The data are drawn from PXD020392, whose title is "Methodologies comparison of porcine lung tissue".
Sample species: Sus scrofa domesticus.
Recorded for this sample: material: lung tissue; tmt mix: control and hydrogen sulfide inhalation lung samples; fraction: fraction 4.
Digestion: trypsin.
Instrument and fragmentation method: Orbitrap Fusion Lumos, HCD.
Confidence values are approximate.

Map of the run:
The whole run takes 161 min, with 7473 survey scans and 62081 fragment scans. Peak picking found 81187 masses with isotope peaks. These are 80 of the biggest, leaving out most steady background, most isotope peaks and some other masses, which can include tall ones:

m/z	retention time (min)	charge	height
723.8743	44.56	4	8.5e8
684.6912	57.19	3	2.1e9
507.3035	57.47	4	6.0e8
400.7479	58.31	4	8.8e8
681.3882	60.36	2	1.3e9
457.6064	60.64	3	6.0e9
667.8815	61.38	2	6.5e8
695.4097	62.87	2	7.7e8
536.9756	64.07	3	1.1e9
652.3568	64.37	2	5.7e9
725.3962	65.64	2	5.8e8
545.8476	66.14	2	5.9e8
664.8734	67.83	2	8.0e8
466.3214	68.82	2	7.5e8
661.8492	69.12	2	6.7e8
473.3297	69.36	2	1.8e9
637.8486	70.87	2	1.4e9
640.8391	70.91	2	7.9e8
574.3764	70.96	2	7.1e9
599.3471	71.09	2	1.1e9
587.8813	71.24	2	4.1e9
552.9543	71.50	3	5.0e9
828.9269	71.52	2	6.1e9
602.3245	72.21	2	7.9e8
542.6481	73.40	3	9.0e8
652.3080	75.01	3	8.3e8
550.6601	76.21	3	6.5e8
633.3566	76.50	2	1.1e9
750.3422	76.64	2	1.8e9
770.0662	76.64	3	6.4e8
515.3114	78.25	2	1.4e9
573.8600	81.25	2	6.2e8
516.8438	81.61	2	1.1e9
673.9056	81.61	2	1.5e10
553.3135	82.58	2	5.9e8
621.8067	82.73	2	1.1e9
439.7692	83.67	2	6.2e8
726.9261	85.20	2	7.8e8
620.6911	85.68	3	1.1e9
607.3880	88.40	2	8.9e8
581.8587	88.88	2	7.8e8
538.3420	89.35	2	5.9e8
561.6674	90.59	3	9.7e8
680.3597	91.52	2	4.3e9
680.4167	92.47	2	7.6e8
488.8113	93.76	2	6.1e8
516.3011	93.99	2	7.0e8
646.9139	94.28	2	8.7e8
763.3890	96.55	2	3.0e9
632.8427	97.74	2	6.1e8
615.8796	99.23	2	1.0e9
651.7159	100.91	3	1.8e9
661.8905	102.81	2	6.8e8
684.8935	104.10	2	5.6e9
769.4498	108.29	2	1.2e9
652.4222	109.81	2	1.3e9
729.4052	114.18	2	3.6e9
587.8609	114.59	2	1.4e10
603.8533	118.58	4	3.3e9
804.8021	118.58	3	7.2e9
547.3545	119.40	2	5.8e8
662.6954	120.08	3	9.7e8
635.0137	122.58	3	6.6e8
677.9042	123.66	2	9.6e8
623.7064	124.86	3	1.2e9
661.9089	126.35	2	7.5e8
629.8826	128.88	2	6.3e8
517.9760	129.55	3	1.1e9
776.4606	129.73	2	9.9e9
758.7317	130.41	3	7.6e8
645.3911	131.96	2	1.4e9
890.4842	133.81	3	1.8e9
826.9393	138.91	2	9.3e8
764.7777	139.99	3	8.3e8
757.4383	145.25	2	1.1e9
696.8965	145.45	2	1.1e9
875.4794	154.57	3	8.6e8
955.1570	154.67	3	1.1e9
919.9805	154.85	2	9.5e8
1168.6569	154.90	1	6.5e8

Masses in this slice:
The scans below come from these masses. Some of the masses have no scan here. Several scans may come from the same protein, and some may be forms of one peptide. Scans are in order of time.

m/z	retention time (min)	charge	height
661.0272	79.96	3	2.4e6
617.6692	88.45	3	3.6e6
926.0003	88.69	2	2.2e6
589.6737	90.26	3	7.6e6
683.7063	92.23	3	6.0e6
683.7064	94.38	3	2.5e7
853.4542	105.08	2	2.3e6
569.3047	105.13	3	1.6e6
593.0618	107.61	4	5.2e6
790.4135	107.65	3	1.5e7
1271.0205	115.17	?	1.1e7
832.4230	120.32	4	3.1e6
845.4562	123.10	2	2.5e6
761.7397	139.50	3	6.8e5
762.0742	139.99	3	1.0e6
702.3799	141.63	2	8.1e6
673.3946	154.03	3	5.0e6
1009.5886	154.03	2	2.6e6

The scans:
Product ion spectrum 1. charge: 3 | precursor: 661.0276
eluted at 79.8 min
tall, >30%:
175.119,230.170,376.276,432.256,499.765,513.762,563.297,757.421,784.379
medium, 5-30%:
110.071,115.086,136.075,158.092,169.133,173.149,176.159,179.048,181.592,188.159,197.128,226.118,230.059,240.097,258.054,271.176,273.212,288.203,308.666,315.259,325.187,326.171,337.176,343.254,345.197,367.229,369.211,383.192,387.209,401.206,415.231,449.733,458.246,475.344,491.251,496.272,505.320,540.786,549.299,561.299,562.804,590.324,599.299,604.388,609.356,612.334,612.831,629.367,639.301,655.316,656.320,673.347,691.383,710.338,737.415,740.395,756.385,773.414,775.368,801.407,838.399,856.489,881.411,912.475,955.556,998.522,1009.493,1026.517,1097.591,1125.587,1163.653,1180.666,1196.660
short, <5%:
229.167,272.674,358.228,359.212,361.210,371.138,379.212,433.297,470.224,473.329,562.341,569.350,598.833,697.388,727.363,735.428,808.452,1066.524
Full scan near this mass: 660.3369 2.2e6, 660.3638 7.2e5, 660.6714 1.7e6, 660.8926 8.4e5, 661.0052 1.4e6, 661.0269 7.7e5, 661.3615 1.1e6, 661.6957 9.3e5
Peak annotations: 175.12 y1, 288.20 y2, 432.26 y4, 561.30 y5, 757.42 y7, 379.21 y7++, 856.49 y8, 955.56 y9, 1180.67 y11, 345.20 b1, 308.67 b3++, 673.35 b4, 337.18 b4++, 801.41 b5, 401.21 b5++, 449.73 b6++, 1026.52 b7, 513.76 b7++, 1125.59 b8, 563.30 b8++, 612.83 b9++, 158.09 y1-NH3, 271.18 y2-NH3, 415.23 y4-NH3, 740.40 y7-NH3, 599.30 b3-NH3, 656.32 b4-NH3, 784.38 b5-NH3, 1009.49 b7-NH3, 773.41 a5, 998.52 a7, 1097.59 a8, 169.13 int VP-CO, 197.13 int VP, 226.12 int QP, 325.19 int PQV, 326.17 int PVE, 383.19 int PVEG, 470.22 int PVEGS, 230.17 whole tag
Best hit: [+229.1629]-DRDGQPQVVPVEGSLR
Reliability: near certain

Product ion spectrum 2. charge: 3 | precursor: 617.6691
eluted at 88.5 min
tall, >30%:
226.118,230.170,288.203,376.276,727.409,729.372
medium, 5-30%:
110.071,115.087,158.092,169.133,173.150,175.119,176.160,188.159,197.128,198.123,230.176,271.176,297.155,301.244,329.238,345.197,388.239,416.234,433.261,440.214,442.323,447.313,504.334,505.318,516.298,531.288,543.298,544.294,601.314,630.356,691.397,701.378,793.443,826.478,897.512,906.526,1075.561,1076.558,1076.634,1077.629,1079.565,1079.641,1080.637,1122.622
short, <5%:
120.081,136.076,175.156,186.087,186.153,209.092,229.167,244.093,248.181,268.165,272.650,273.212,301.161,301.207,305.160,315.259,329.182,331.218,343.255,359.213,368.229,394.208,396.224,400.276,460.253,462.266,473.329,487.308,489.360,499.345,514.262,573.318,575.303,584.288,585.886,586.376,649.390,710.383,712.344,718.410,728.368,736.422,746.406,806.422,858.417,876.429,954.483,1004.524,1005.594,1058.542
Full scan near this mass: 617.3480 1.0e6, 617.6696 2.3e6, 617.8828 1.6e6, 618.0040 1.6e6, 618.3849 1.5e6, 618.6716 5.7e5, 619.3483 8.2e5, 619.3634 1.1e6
Peak annotations: 175.12 y1, 288.20 y2, 460.25 y4, 531.29 y5, 630.36 y6, 727.41 y7, 826.48 y8, 897.51 y9, 1122.62 y11, 345.20 b1, 416.23 b2, 544.29 b3, 601.31 b4, 729.37 b5, 954.48 b7, 158.09 y1-NH3, 271.18 y2-NH3, 514.26 y5-NH3, 710.38 y7-NH3, 584.29 b4-NH3, 712.34 b5-NH3, 388.24 a2, 516.30 a3, 573.32 a4, 701.38 a5, 244.09 int AGD, 268.17 int AVP, 297.16 int PQA, 396.22 int PQAV, 440.21 int PVAGD, 230.17 whole tag
Best hit: [+229.1629]-DAQGQPQAVPVAGDLR
Reliability: near certain

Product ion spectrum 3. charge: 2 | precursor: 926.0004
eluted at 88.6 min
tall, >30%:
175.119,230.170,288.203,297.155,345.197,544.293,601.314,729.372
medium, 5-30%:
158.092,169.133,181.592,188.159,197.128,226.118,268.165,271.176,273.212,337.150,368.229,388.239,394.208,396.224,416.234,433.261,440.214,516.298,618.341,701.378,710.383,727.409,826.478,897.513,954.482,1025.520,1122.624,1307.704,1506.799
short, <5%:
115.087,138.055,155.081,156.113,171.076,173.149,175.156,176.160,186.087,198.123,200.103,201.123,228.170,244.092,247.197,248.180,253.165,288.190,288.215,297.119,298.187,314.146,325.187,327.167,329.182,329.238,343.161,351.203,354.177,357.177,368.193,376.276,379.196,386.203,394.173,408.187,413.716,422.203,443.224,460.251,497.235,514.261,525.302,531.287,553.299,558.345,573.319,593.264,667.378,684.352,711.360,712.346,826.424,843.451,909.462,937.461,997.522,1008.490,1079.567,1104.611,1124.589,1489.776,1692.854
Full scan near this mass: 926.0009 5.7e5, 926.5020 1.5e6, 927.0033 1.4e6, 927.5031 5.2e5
Same neutral mass as scan 2, at another charge and at about the same time. Recurring here: scan 2's y1, y2, y4, y5, y7, y8, y9 and y11.
Peak annotations: 175.12 y1, 288.20 y2, 460.25 y4, 531.29 y5, 727.41 y7, 826.48 y8, 897.51 y9, 1122.62 y11, 1307.70 y13, 1506.80 y15, 345.20 b1, 416.23 b2, 544.29 b3, 601.31 b4, 729.37 b5, 826.42 b6, 954.48 b7, 1025.52 b8, 1124.59 b9, 158.09 y1-NH3, 271.18 y2-NH3, 386.20 y3-NH3, 443.22 y4-NH3, 514.26 y5-NH3, 710.38 y7-NH3, 1104.61 y11-H2O, 553.30 y11-NH3++, 1489.78 y15-NH3, 711.36 b5-H2O, 712.35 b5-NH3, 937.46 b7-NH3, 1008.49 b8-NH3, 388.24 a2, 516.30 a3, 573.32 a4, 701.38 a5, 997.52 a8, 169.13 int VP-CO, 186.09 int QG, 197.13 int VP, 198.12 int QP-CO, 200.10 int AQ, 226.12 int QP, 244.09 int AGD, 268.17 int AVP, 297.16 int PQA, 314.15 int QGQ, 325.19 int PVAG, 343.16 int VAGD, 354.18 int QPQ, 357.18 int AGDL, 396.22 int PQAV, 440.21 int PVAGD, 230.17 whole tag
Best hit: [+229.1629]-DAQGQPQAVPVAGDLR
Reliability: near certain

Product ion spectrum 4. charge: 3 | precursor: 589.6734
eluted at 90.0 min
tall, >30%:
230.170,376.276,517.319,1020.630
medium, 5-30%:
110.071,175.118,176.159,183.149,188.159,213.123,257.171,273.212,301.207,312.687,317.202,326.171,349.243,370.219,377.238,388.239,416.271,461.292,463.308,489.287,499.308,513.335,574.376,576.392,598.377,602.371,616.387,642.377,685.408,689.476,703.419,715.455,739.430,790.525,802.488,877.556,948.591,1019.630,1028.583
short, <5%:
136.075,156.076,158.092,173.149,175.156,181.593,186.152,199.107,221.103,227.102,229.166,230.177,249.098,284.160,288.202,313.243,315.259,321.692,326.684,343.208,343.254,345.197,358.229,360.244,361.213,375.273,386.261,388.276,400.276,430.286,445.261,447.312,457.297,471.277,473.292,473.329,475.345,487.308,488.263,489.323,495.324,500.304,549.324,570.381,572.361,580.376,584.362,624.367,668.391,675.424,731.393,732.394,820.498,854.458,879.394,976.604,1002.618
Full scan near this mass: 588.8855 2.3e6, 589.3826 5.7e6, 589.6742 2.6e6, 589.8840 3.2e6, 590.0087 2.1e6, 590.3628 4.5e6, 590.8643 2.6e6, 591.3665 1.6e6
Peak annotations: 376.28 y1, 513.34 y2, 257.17 y2++, 642.38 y3, 321.69 y3++, 739.43 y4, 370.22 y4++, 854.46 y5, 317.20 b1, 416.27 b2, 517.32 b3, 616.39 b4, 703.42 b5, 1028.58 b8, 495.32 y2-H2O, 624.37 y3-H2O, 312.69 y3-H2O++, 361.21 y4-H2O++, 499.31 b3-H2O, 598.38 b4-H2O, 685.41 b5-H2O, 388.28 a2, 489.32 a3, 675.42 a5, 284.16 int VSP, 326.17 int PLD, 110.07 immonium H, 230.17 whole tag
Best hit: [+229.1629]-SVTVSPLDPEHK[+229.1629]
Reliability: near certain
Probably co-isolated: [+229.1629]-ASTLLSK[+229.1629]/2 at m/z 589.38, with 388.24 b2, 463.31 y2, 489.29 b3, 576.39 y3, 602.37 b4, 689.48 y4, 715.46 b5, 790.53 y5, 802.49 b6, 877.56 y6

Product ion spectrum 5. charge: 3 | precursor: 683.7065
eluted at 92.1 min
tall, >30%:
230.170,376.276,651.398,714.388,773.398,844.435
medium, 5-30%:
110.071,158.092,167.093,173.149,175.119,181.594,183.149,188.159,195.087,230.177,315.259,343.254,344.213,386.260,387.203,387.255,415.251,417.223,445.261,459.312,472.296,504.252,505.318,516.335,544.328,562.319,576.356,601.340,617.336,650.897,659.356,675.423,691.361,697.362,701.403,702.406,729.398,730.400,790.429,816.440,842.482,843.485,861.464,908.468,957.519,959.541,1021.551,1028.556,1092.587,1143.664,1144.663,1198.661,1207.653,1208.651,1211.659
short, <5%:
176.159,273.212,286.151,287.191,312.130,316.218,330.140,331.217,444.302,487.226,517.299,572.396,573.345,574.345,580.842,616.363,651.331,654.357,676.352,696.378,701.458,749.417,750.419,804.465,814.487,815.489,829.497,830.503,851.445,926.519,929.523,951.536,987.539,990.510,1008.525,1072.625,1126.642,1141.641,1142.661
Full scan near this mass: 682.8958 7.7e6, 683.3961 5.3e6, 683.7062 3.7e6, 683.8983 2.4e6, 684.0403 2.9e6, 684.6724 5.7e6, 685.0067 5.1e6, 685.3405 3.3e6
Peak annotations: 175.12 y1, 504.25 y6, 617.34 y7, 714.39 y8, 851.45 y9, 908.47 y10, 1021.55 y11, 1092.59 y12, 331.22 b1, 445.26 b2, 544.33 b3, 659.36 b4, 773.40 b6, 844.44 b7, 957.52 b8, 1028.56 b9, 1141.64 b10, 1198.66 b11, 158.09 y1-NH3, 286.15 y3-NH3, 487.23 y6-NH3, 696.38 y8-H2O, 697.36 y8-NH3, 417.22 y9-H2O++, 516.34 a3, 816.44 a7, 929.52 a8, 110.07 immonium H, 230.17 whole tag
Best hit: [+229.1629]-TNVN[+0.9840]GGAIALGHPLGGSGAR
Reliability: near certain

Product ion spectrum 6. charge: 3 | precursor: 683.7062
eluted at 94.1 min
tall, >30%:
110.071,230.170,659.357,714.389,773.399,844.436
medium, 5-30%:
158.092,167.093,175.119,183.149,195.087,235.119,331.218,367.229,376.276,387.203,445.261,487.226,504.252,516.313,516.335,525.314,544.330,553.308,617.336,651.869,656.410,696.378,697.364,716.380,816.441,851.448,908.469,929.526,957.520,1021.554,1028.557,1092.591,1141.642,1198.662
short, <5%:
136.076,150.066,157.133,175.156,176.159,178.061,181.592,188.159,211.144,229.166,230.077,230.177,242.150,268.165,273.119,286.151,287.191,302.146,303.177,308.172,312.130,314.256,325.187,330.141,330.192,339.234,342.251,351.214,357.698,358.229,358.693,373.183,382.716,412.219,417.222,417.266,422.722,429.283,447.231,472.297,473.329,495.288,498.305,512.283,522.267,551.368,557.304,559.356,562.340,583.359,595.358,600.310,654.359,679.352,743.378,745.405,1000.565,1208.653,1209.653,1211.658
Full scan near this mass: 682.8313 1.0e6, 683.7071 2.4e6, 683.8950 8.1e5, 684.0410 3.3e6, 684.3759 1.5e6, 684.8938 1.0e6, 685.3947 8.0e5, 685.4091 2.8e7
The same precursor as scan 5, but 2 min later. Shared peaks include that scan's y1, y6, y7, y8, y9, y10, y11 and y12.
Peak annotations: 175.12 y1, 303.18 y3, 447.23 y5, 504.25 y6, 617.34 y7, 714.39 y8, 357.70 y8++, 851.45 y9, 908.47 y10, 1021.55 y11, 1092.59 y12, 331.22 b1, 445.26 b2, 544.33 b3, 659.36 b4, 716.38 b5, 773.40 b6, 844.44 b7, 957.52 b8, 1028.56 b9, 1141.64 b10, 1198.66 b11, 158.09 y1-NH3, 286.15 y3-NH3, 373.18 y4-NH3, 487.23 y6-NH3, 600.31 y7-NH3, 696.38 y8-H2O, 697.36 y8-NH3, 417.22 y9-H2O++, 417.27 a2, 516.34 a3, 745.41 a6, 816.44 a7, 929.53 a8, 1000.57 a9, 167.09 int GH-CO, 183.15 int PL-CO, 195.09 int GH, 211.14 int PL, 230.08 int N[+0.9840]GG, 235.12 int HP, 242.15 int GAI, 268.17 int PLG, 273.12 int GSGA, 308.17 int LGH, 325.19 int PLGG, 412.22 int PLGGS, 110.07 immonium H, 230.17 whole tag
Best hit: [+229.1629]-TNVN[+0.9840]GGAIALGHPLGGSGAR
Reliability: near certain

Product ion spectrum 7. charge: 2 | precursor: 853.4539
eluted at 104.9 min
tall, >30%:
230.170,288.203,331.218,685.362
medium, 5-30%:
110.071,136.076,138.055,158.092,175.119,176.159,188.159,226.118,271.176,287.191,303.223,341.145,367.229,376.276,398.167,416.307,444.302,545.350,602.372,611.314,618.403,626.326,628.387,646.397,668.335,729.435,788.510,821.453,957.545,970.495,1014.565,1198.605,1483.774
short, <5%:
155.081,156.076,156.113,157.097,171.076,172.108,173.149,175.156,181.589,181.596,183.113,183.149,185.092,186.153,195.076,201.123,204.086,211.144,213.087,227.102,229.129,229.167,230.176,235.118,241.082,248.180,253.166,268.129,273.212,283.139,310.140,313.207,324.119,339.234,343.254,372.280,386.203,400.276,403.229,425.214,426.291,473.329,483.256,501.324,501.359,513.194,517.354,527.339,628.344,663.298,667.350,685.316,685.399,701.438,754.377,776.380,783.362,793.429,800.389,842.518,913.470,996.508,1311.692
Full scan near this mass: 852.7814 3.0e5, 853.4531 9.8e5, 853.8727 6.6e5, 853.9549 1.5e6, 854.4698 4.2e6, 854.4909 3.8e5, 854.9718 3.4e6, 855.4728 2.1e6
Peak annotations: 175.12 y1, 288.20 y2, 403.23 y3, 628.34 y5, 685.36 y6, 800.39 y7, 913.47 y8, 331.22 b1, 444.30 b2, 545.35 b3, 646.40 b4, 793.43 b5, 158.09 y1-NH3, 271.18 y2-NH3, 386.20 y3-NH3, 611.31 y5-NH3, 667.35 y6-H2O, 668.34 y6-NH3, 783.36 y7-NH3, 996.51 y9-CH4SO, 1198.61 y11-CH4SO, 1311.69 y12-CH4SO, 426.29 b2-H2O, 527.34 b3-H2O, 628.39 b4-H2O, 729.44 b5-CH4SO, 842.52 b6-CH4SO, 957.55 b7-CH4SO, 1014.57 b8-CH4SO, 303.22 a1, 416.31 a2, 517.35 a3, 618.40 a4, 821.45 precursor-CH4SO++, 155.08 int GP, 226.12 int PQ, 283.14 int GPQ, 341.15 int PQD, 398.17 int DGPQ, 230.17 whole tag
Best hit: [+229.1629]-TITTM[+15.9949]IDGPQDLR
Reliability: near certain

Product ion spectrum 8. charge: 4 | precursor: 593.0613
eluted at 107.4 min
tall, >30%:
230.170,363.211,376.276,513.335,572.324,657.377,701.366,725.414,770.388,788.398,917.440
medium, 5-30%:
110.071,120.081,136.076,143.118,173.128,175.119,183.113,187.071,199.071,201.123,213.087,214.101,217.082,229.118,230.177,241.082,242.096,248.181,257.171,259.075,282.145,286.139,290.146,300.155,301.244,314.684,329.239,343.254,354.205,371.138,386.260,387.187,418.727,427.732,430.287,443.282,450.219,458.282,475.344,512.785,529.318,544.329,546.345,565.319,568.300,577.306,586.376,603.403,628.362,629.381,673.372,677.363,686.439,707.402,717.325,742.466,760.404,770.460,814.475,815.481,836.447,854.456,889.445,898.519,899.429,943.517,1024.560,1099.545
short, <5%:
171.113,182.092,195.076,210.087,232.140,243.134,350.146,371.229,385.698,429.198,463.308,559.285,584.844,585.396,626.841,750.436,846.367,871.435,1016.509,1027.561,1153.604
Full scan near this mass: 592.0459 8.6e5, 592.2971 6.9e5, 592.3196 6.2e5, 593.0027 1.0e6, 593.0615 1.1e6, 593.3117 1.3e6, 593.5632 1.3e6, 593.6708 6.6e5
Peak annotations: 376.28 y1, 513.34 y2, 257.17 y2++, 628.36 y3, 314.68 y3++, 725.41 y4, 363.21 y4++, 854.46 y5, 427.73 y5++, 1024.56 y7, 512.79 y7++, 1153.60 y8, 577.31 y8++, 626.84 y9++, 677.36 y10++, 329.24 b1, 386.26 b2, 443.28 b3, 572.32 b4, 701.37 b5, 788.40 b6, 917.44 b7, 1016.51 b8, 707.40 y4-H2O, 354.21 y4-H2O++, 836.45 y5-H2O, 418.73 y5-H2O++, 568.30 y8-H2O++, 770.39 b6-H2O, 899.43 b7-H2O, 1099.55 b9-H2O, 301.24 a1, 544.33 a4, 673.37 a5, 760.40 a6, 889.45 a7, 143.12 int GL-CO, 171.11 int GL, 173.13 int VT-CO, 183.11 int VT-H2O, 187.07 int GE, 199.07 int ES-H2O, 201.12 int VT, 213.09 int PD, 217.08 int ES, 229.12 int EV, 243.13 int LE, 282.15 int EGL-H2O, 286.14 int VEG, 300.16 int EGL, 350.15 int PDH, 387.19 int TVEG, 429.20 int EGLE, 110.07 immonium H, 230.17 whole tag
Best hit: [+229.1629]-VGGEESEVTVEGLEPDHK[+229.1629]
Reliability: near certain
Probably co-isolated: [+229.1629]-VEAQLQEM[+15.9949]QVK[+229.1629]/3 at m/z 593.00, with 458.28 b2, 475.34 y2, 529.32 b3, 603.40 y3, 657.38 b4, 750.44 y4, 770.46 b5, 898.52 b6, 1027.56 b7

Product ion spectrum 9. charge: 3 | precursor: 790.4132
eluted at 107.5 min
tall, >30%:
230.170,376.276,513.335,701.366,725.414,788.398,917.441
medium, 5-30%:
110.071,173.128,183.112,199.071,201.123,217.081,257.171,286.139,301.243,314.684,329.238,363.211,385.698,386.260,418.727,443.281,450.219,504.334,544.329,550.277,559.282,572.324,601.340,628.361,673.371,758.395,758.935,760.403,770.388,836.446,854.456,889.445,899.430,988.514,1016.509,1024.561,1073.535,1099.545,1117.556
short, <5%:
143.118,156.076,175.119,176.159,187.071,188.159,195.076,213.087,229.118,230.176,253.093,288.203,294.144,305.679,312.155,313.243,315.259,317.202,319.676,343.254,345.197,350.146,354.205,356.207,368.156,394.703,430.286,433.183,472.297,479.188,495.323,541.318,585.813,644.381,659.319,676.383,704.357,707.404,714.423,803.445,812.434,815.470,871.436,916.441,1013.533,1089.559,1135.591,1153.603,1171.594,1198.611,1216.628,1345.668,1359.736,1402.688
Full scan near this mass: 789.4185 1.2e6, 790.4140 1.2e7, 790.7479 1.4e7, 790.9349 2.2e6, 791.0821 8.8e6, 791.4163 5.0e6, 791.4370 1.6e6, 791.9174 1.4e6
Same neutral mass as scan 8, in a different charge state and at about the same time. Recurring here: scan 8's y2++, y3, y3++, y4, y4++, y5, y7 and y8.
Peak annotations: 376.28 y1, 513.34 y2, 257.17 y2++, 628.36 y3, 314.68 y3++, 725.41 y4, 363.21 y4++, 854.46 y5, 1024.56 y7, 1153.60 y8, 329.24 b1, 386.26 b2, 443.28 b3, 572.32 b4, 701.37 b5, 788.40 b6, 917.44 b7, 1016.51 b8, 1117.56 b9, 1216.63 b10, 1345.67 b11, 1402.69 b12, 495.32 y2-H2O, 305.68 y3-H2O++, 707.40 y4-H2O, 354.21 y4-H2O++, 836.45 y5-H2O, 418.73 y5-H2O++, 1135.59 y8-H2O, 770.39 b6-H2O, 899.43 b7-H2O, 1099.55 b9-H2O, 1198.61 b10-H2O, 301.24 a1, 544.33 a4, 673.37 a5, 760.40 a6, 889.45 a7, 988.51 a8, 1089.56 a9, 173.13 int VT-CO, 183.11 int VT-H2O, 187.07 int GE, 199.07 int ES-H2O, 201.12 int VT, 213.09 int PD, 217.08 int ES, 229.12 int EV, 253.09 int DH, 286.14 int VEG, 350.15 int PDH, 479.19 int EPDH, 110.07 immonium H, 230.17 whole tag
Best hit: [+229.1629]-VGGEESEVTVEGLEPDHK[+229.1629]
Reliability: near certain

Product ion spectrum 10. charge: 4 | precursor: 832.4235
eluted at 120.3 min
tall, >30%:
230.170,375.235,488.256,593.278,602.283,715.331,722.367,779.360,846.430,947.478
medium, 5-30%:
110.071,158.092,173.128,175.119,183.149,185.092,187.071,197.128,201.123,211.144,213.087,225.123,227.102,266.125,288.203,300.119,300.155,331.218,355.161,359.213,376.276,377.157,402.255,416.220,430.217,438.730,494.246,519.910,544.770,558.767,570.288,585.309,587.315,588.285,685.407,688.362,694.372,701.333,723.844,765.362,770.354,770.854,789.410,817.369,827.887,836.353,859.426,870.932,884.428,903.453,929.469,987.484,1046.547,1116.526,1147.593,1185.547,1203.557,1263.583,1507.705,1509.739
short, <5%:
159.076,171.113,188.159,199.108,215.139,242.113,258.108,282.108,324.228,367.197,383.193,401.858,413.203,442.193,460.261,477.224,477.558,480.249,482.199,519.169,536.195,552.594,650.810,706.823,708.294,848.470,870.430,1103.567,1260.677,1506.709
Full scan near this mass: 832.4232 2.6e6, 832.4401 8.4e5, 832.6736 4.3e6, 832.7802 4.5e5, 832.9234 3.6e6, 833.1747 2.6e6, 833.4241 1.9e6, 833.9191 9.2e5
Peak annotations: 175.12 y1, 288.20 y2, 375.24 y3, 587.32 y5, 688.36 y6, 789.41 y7, 846.43 y8, 947.48 y9, 1046.55 y10, 1147.59 y11, 1260.68 y12, 359.21 b1, 488.26 b2, 585.31 b3, 722.37 b4, 859.43 b5, 430.22 b5++, 987.48 b6, 494.25 b6++, 1116.53 b7, 558.77 b7++, 1203.56 b8, 602.28 b8++, 401.86 b8+++, 650.81 b9++, 715.33 b10++, 477.22 b10+++, 779.36 b11++, 519.91 b11+++, 827.89 b12++, 884.43 b13++, 158.09 y1-NH3, 570.29 y5-NH3, 929.47 y9-H2O, 1185.55 b8-H2O, 593.28 b8-H2O++, 706.82 b10-NH3++, 770.35 b11-H2O++, 770.85 b11-NH3++, 331.22 a1, 460.26 a2, 694.37 a4, 159.08 int TG, 171.11 int LG, 173.13 int TV-CO, 183.15 int PL-CO, 185.09 int SP, 187.07 int GE, 197.13 int LT-H2O, 199.11 int TP, 201.12 int TV, 211.14 int PL, 213.09 int PD, 215.14 int LT, 227.10 int EP, 258.11 int QE, 266.13 int HQ, 282.11 int PDS-H2O, 300.12 int PDS, 300.16 int LGE, 324.23 int PLL, 355.16 int PEQ, 413.20 int PDSL, 442.19 int QESP, 482.20 int HQES, 110.07 immonium H, 230.17 whole tag, 477.56 b10+++ 13C
Best hit: [+229.1629]-EEPHHQESPEQPLLGELTVTGTTPDSLR
Reliability: near certain

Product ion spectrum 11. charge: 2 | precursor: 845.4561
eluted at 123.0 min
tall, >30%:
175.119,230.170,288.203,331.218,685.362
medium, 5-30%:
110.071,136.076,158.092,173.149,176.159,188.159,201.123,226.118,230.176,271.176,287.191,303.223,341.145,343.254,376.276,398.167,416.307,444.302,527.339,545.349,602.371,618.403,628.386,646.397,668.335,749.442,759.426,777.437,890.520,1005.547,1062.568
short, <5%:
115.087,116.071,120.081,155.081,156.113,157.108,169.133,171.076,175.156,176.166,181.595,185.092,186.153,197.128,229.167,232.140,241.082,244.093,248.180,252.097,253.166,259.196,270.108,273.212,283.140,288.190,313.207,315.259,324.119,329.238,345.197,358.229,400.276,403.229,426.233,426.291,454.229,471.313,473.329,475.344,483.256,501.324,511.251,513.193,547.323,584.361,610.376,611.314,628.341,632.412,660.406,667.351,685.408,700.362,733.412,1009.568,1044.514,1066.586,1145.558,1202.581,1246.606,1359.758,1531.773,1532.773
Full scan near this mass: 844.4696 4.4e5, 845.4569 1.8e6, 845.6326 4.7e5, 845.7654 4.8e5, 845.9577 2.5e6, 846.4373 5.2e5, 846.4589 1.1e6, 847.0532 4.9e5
Against scan 7, the neutral mass is about 16.00 Da lighter. Shared peaks include that scan's b2, b3, b4, y1, y2, y3, y5 and y6. Shifted by that mass: that scan's b5 to 777.44.
Peak annotations: 175.12 y1, 288.20 y2, 403.23 y3, 628.34 y5, 685.36 y6, 1044.51 y9, 1145.56 y10, 1246.61 y11, 331.22 b1, 444.30 b2, 545.35 b3, 646.40 b4, 777.44 b5, 890.52 b6, 1005.55 b7, 1062.57 b8, 157.11 y1-H2O, 158.09 y1-NH3, 271.18 y2-NH3, 611.31 y5-NH3, 667.35 y6-H2O, 668.34 y6-NH3, 426.29 b2-H2O, 527.34 b3-H2O, 628.39 b4-H2O, 759.43 b5-H2O, 303.22 a1, 416.31 a2, 618.40 a4, 749.44 a5, 155.08 int GP, 226.12 int PQ, 244.09 int QD, 270.11 int DGP, 283.14 int GPQ, 341.15 int PQD, 398.17 int DGPQ, 454.23 int PQDL, 230.17 whole tag
Best hit: [+229.1629]-TITTMIDGPQDLR
Reliability: near certain

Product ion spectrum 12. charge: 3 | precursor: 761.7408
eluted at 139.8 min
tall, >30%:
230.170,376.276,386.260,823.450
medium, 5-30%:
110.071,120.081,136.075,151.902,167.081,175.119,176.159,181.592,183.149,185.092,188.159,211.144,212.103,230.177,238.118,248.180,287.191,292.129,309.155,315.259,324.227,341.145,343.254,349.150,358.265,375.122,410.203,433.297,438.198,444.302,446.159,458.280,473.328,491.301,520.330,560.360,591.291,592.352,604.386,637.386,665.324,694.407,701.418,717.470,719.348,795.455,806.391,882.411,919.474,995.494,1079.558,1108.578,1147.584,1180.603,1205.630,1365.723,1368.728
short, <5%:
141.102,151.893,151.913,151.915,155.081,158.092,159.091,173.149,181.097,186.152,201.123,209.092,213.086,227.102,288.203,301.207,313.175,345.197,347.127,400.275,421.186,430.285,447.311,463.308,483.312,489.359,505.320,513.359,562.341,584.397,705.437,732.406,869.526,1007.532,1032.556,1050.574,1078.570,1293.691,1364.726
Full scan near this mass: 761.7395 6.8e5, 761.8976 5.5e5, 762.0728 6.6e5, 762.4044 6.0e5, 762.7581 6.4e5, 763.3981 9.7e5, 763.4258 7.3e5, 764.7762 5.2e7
Peak annotations: 175.12 y1, 421.19 y3, 591.29 y5, 719.35 y6, 882.41 y7, 995.49 y8, 1108.58 y9, 1205.63 y10, 287.19 b1, 386.26 b2, 483.31 b3, 637.39 b5, 694.41 b6, 823.45 b7, 1007.53 b9, 1078.57 b10, 158.09 y1-NH3, 358.27 a2, 795.46 a7, 1050.57 a10, 212.10 int PGG, 309.16 int PPGG, 324.23 int PLI, 341.15 int PGGE, 349.15 int YQG, 438.20 int PPGGE, 136.08 immonium Y, 230.17 whole tag
Best hit: [+229.1629]-GVPPGGEPSAPLIYQGIMDR
Reliability: near certain

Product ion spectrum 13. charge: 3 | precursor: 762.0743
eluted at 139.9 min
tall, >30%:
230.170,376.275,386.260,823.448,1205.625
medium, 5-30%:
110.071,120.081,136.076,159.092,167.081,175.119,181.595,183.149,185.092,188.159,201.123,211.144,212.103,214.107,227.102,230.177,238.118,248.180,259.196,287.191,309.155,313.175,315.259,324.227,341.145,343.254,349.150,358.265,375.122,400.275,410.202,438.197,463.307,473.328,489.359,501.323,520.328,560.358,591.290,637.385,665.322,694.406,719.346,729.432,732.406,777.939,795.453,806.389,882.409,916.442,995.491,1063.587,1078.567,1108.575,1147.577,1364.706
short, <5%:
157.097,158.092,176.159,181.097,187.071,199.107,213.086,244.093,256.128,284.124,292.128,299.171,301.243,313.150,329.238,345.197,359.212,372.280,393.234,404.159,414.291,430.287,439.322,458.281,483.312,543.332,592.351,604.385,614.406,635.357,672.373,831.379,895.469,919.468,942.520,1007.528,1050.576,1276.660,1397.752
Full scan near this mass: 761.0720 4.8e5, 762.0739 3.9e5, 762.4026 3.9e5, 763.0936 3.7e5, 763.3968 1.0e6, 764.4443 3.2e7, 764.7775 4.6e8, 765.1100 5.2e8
Peak annotations: 175.12 y1, 591.29 y5, 719.35 y6, 882.41 y7, 995.49 y8, 1108.58 y9, 1205.63 y10, 1276.66 y11, 287.19 b1, 386.26 b2, 483.31 b3, 637.39 b5, 694.41 b6, 823.45 b7, 1007.53 b9, 1078.57 b10, 158.09 y1-NH3, 404.16 y3-NH3, 259.20 a1, 358.27 a2, 795.45 a7, 1050.58 a10, 212.10 int PGG, 238.12 int PSA-H2O, 244.09 int GGE, 256.13 int PSA, 284.12 int GEP, 299.17 int QGI, 309.16 int PPGG, 324.23 int PLI, 341.15 int PGGE, 349.15 int YQG, 438.20 int PPGGE, 672.37 int PLIYQG, 136.08 immonium Y, 230.17 whole tag
Best hit: [+229.1629]-GVPPGGEPSAPLIYQGIMDR at M+1
Reliability: near certain

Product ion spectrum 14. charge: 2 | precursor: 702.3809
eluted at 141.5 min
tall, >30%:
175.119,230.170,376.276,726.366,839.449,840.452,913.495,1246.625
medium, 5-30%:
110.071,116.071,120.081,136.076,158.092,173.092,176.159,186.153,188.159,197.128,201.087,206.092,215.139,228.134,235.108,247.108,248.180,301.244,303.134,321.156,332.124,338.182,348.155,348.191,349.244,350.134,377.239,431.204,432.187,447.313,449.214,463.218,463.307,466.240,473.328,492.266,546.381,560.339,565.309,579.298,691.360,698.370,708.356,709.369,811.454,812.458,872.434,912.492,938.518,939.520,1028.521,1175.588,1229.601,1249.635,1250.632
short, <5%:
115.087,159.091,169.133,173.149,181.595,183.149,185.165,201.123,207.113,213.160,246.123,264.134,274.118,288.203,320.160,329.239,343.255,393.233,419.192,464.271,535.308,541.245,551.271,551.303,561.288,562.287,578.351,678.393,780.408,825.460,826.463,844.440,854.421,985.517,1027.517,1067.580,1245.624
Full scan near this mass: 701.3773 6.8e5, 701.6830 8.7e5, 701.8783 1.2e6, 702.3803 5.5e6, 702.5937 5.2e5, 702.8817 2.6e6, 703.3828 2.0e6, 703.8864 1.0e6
Peak annotations: 175.12 y1, 338.18 y2, 466.24 y3, 565.31 y4, 678.39 y5, 825.46 y6, 912.49 y7, 1027.52 y8, 377.24 b1, 492.27 b2, 579.30 b3, 726.37 b4, 839.45 b5, 938.52 b6, 158.09 y1-NH3, 321.16 y2-NH3, 449.21 y3-NH3, 561.29 b3-H2O, 708.36 b4-H2O, 349.24 a1, 464.27 a2, 551.30 a3, 698.37 a4, 811.45 a5, 332.12 int DSF-H2O, 348.19 int SFL, 350.13 int DSF, 463.22 int DSFL, 120.08 immonium F, 136.08 immonium Y, 230.17 whole tag
Best hit: [+229.1629]-FDSFLVQYR
Reliability: near certain

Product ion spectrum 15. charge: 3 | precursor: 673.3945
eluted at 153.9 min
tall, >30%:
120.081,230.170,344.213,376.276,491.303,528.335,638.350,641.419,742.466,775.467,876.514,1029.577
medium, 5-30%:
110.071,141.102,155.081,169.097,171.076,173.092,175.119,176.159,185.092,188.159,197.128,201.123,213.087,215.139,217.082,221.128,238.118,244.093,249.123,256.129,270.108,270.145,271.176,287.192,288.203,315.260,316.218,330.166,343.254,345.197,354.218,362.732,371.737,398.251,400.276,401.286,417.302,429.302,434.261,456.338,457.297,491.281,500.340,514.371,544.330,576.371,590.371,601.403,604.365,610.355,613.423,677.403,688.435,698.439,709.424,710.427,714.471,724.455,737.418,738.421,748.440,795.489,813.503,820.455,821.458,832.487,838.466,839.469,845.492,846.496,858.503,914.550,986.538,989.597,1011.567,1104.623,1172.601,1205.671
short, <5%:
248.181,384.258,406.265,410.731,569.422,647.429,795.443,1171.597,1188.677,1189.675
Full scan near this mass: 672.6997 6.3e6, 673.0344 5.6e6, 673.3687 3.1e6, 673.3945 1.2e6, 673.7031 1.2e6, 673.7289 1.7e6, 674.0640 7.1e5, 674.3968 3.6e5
Peak annotations: 175.12 y1, 288.20 y2, 401.29 y3, 514.37 y4, 601.40 y5, 688.44 y6, 775.47 y7, 876.51 y8, 989.60 y9, 1104.62 y10, 1205.67 y11, 838.47 y16++, 343.25 b1, 400.28 b2, 528.34 b3, 641.42 b4, 742.47 b5, 813.50 b6, 914.55 b7, 1029.58 b8, 271.18 y2-NH3, 384.26 y3-NH3, 858.50 y8-H2O, 737.42 y14-NH3++, 724.46 b5-H2O, 795.49 b6-H2O, 1011.57 b8-H2O, 315.26 a1, 500.34 a3, 613.42 a4, 714.47 a5, 155.08 int TA-H2O, 173.09 int TA, 197.13 int LT-H2O, 201.12 int SL, 215.14 int LT, 217.08 int TD, 330.17 int TDI, 230.17 whole tag
Best hit: [+229.1629]-LGQLTATDITSSSLLLR
Reliability: near certain
Probably co-isolated: [+229.1629]-GFGFVTFADPASVDK[+229.1629]/3 at m/z 672.70, with 376.28 y1, 434.26 b2, 491.28 b3, 491.30 y2, 590.37 y3, 638.35 b4, 677.40 y4, 748.44 y5, 845.49 y6, 1171.60 b9

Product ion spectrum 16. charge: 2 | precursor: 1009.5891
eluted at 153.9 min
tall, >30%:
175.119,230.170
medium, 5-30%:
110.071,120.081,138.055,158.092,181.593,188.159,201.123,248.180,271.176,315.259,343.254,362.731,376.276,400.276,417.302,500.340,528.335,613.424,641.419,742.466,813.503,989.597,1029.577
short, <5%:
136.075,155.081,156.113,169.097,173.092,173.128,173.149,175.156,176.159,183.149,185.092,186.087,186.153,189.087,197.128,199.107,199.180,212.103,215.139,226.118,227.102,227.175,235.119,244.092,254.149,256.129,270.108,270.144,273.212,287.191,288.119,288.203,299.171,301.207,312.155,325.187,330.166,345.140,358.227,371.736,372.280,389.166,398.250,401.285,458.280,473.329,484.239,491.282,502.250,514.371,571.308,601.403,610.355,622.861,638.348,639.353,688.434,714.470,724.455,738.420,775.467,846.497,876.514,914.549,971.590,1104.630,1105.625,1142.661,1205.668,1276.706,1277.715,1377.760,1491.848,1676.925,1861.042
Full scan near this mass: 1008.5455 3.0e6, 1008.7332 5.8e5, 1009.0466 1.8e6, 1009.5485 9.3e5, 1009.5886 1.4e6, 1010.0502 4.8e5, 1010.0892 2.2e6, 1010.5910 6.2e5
The same neutral mass as scan 15, at another charge and at about the same time. Shared peaks include scan 15's y4, y5, y6, y7, y8, y9, y10 and y11.
Peak annotations: 175.12 y1, 288.20 y2, 401.29 y3, 514.37 y4, 601.40 y5, 688.43 y6, 775.47 y7, 876.51 y8, 989.60 y9, 1104.63 y10, 1205.67 y11, 1276.71 y12, 1377.76 y13, 343.25 b1, 400.28 b2, 528.34 b3, 641.42 b4, 742.47 b5, 813.50 b6, 914.55 b7, 1029.58 b8, 1142.66 b9, 158.09 y1-NH3, 271.18 y2-NH3, 971.59 y9-H2O, 724.46 b5-H2O, 315.26 a1, 372.28 a2, 500.34 a3, 613.42 a4, 714.47 a5, 155.08 int TA-H2O, 173.09 int TA, 173.13 int SL-CO, 186.09 int GQ, 189.09 int TS, 197.13 int LT-H2O, 199.18 int LL-CO, 201.12 int SL, 215.14 int LT, 227.18 int LL, 270.11 int ATD-H2O, 288.12 int ATD, 299.17 int GQL, 312.16 int TDI-H2O, 330.17 int TDI, 389.17 int TATD, 230.17 whole tag, 1277.72 y12 13C
Best hit: [+229.1629]-LGQLTATDITSSSLLLR
Reliability: near certain

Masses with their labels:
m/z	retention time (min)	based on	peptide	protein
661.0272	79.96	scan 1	[+229.1629]-DRDGQPQVVPVEGSLR	TNXB
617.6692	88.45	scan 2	[+229.1629]-DAQGQPQAVPVAGDLR	TNXB
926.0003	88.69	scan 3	[+229.1629]-DAQGQPQAVPVAGDLR	TNXB
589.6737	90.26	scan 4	[+229.1629]-SVTVSPLDPEHK[+229.1629]	TNXB
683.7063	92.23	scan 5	[+229.1629]-TNVN[+0.9840]GGAIALGHPLGGSGAR	ACAA2
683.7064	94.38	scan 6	[+229.1629]-TNVN[+0.9840]GGAIALGHPLGGSGAR	ACAA2
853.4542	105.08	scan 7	[+229.1629]-TITTM[+15.9949]IDGPQDLR	TNXB
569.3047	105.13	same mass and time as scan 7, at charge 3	[+229.1629]-TITTM[+15.9949]IDGPQDLR	TNXB
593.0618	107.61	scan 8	[+229.1629]-VGGEESEVTVEGLEPDHK[+229.1629]	TNXB
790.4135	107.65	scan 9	[+229.1629]-VGGEESEVTVEGLEPDHK[+229.1629]	TNXB
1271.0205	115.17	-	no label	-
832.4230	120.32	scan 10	[+229.1629]-EEPHHQESPEQPLLGELTVTGTTPDSLR	TNXB
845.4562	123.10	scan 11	[+229.1629]-TITTMIDGPQDLR	TNXB
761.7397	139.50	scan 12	[+229.1629]-GVPPGGEPSAPLIYQGIMDR	TNXB
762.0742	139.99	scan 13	[+229.1629]-GVPPGGEPSAPLIYQGIMDR at M+1	TNXB
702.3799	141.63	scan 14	[+229.1629]-FDSFLVQYR	TNXB
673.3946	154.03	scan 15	[+229.1629]-LGQLTATDITSSSLLLR	TNXB
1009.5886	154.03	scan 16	[+229.1629]-LGQLTATDITSSSLLLR	TNXB

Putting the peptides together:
- Scans 1, 2, 3, 4, 7, 8, 9, 10, 11, 12, 13, 14, 15 and 16: 9 peptides of Tenascin XB (TNXB, K7GRK7). These scans cover residues 828-840, 1025-1044, 1058-1074, 1203-1214, 1243-1270, 1812-1827, 2460-2477 and 3319-3343 of its 4277 residues.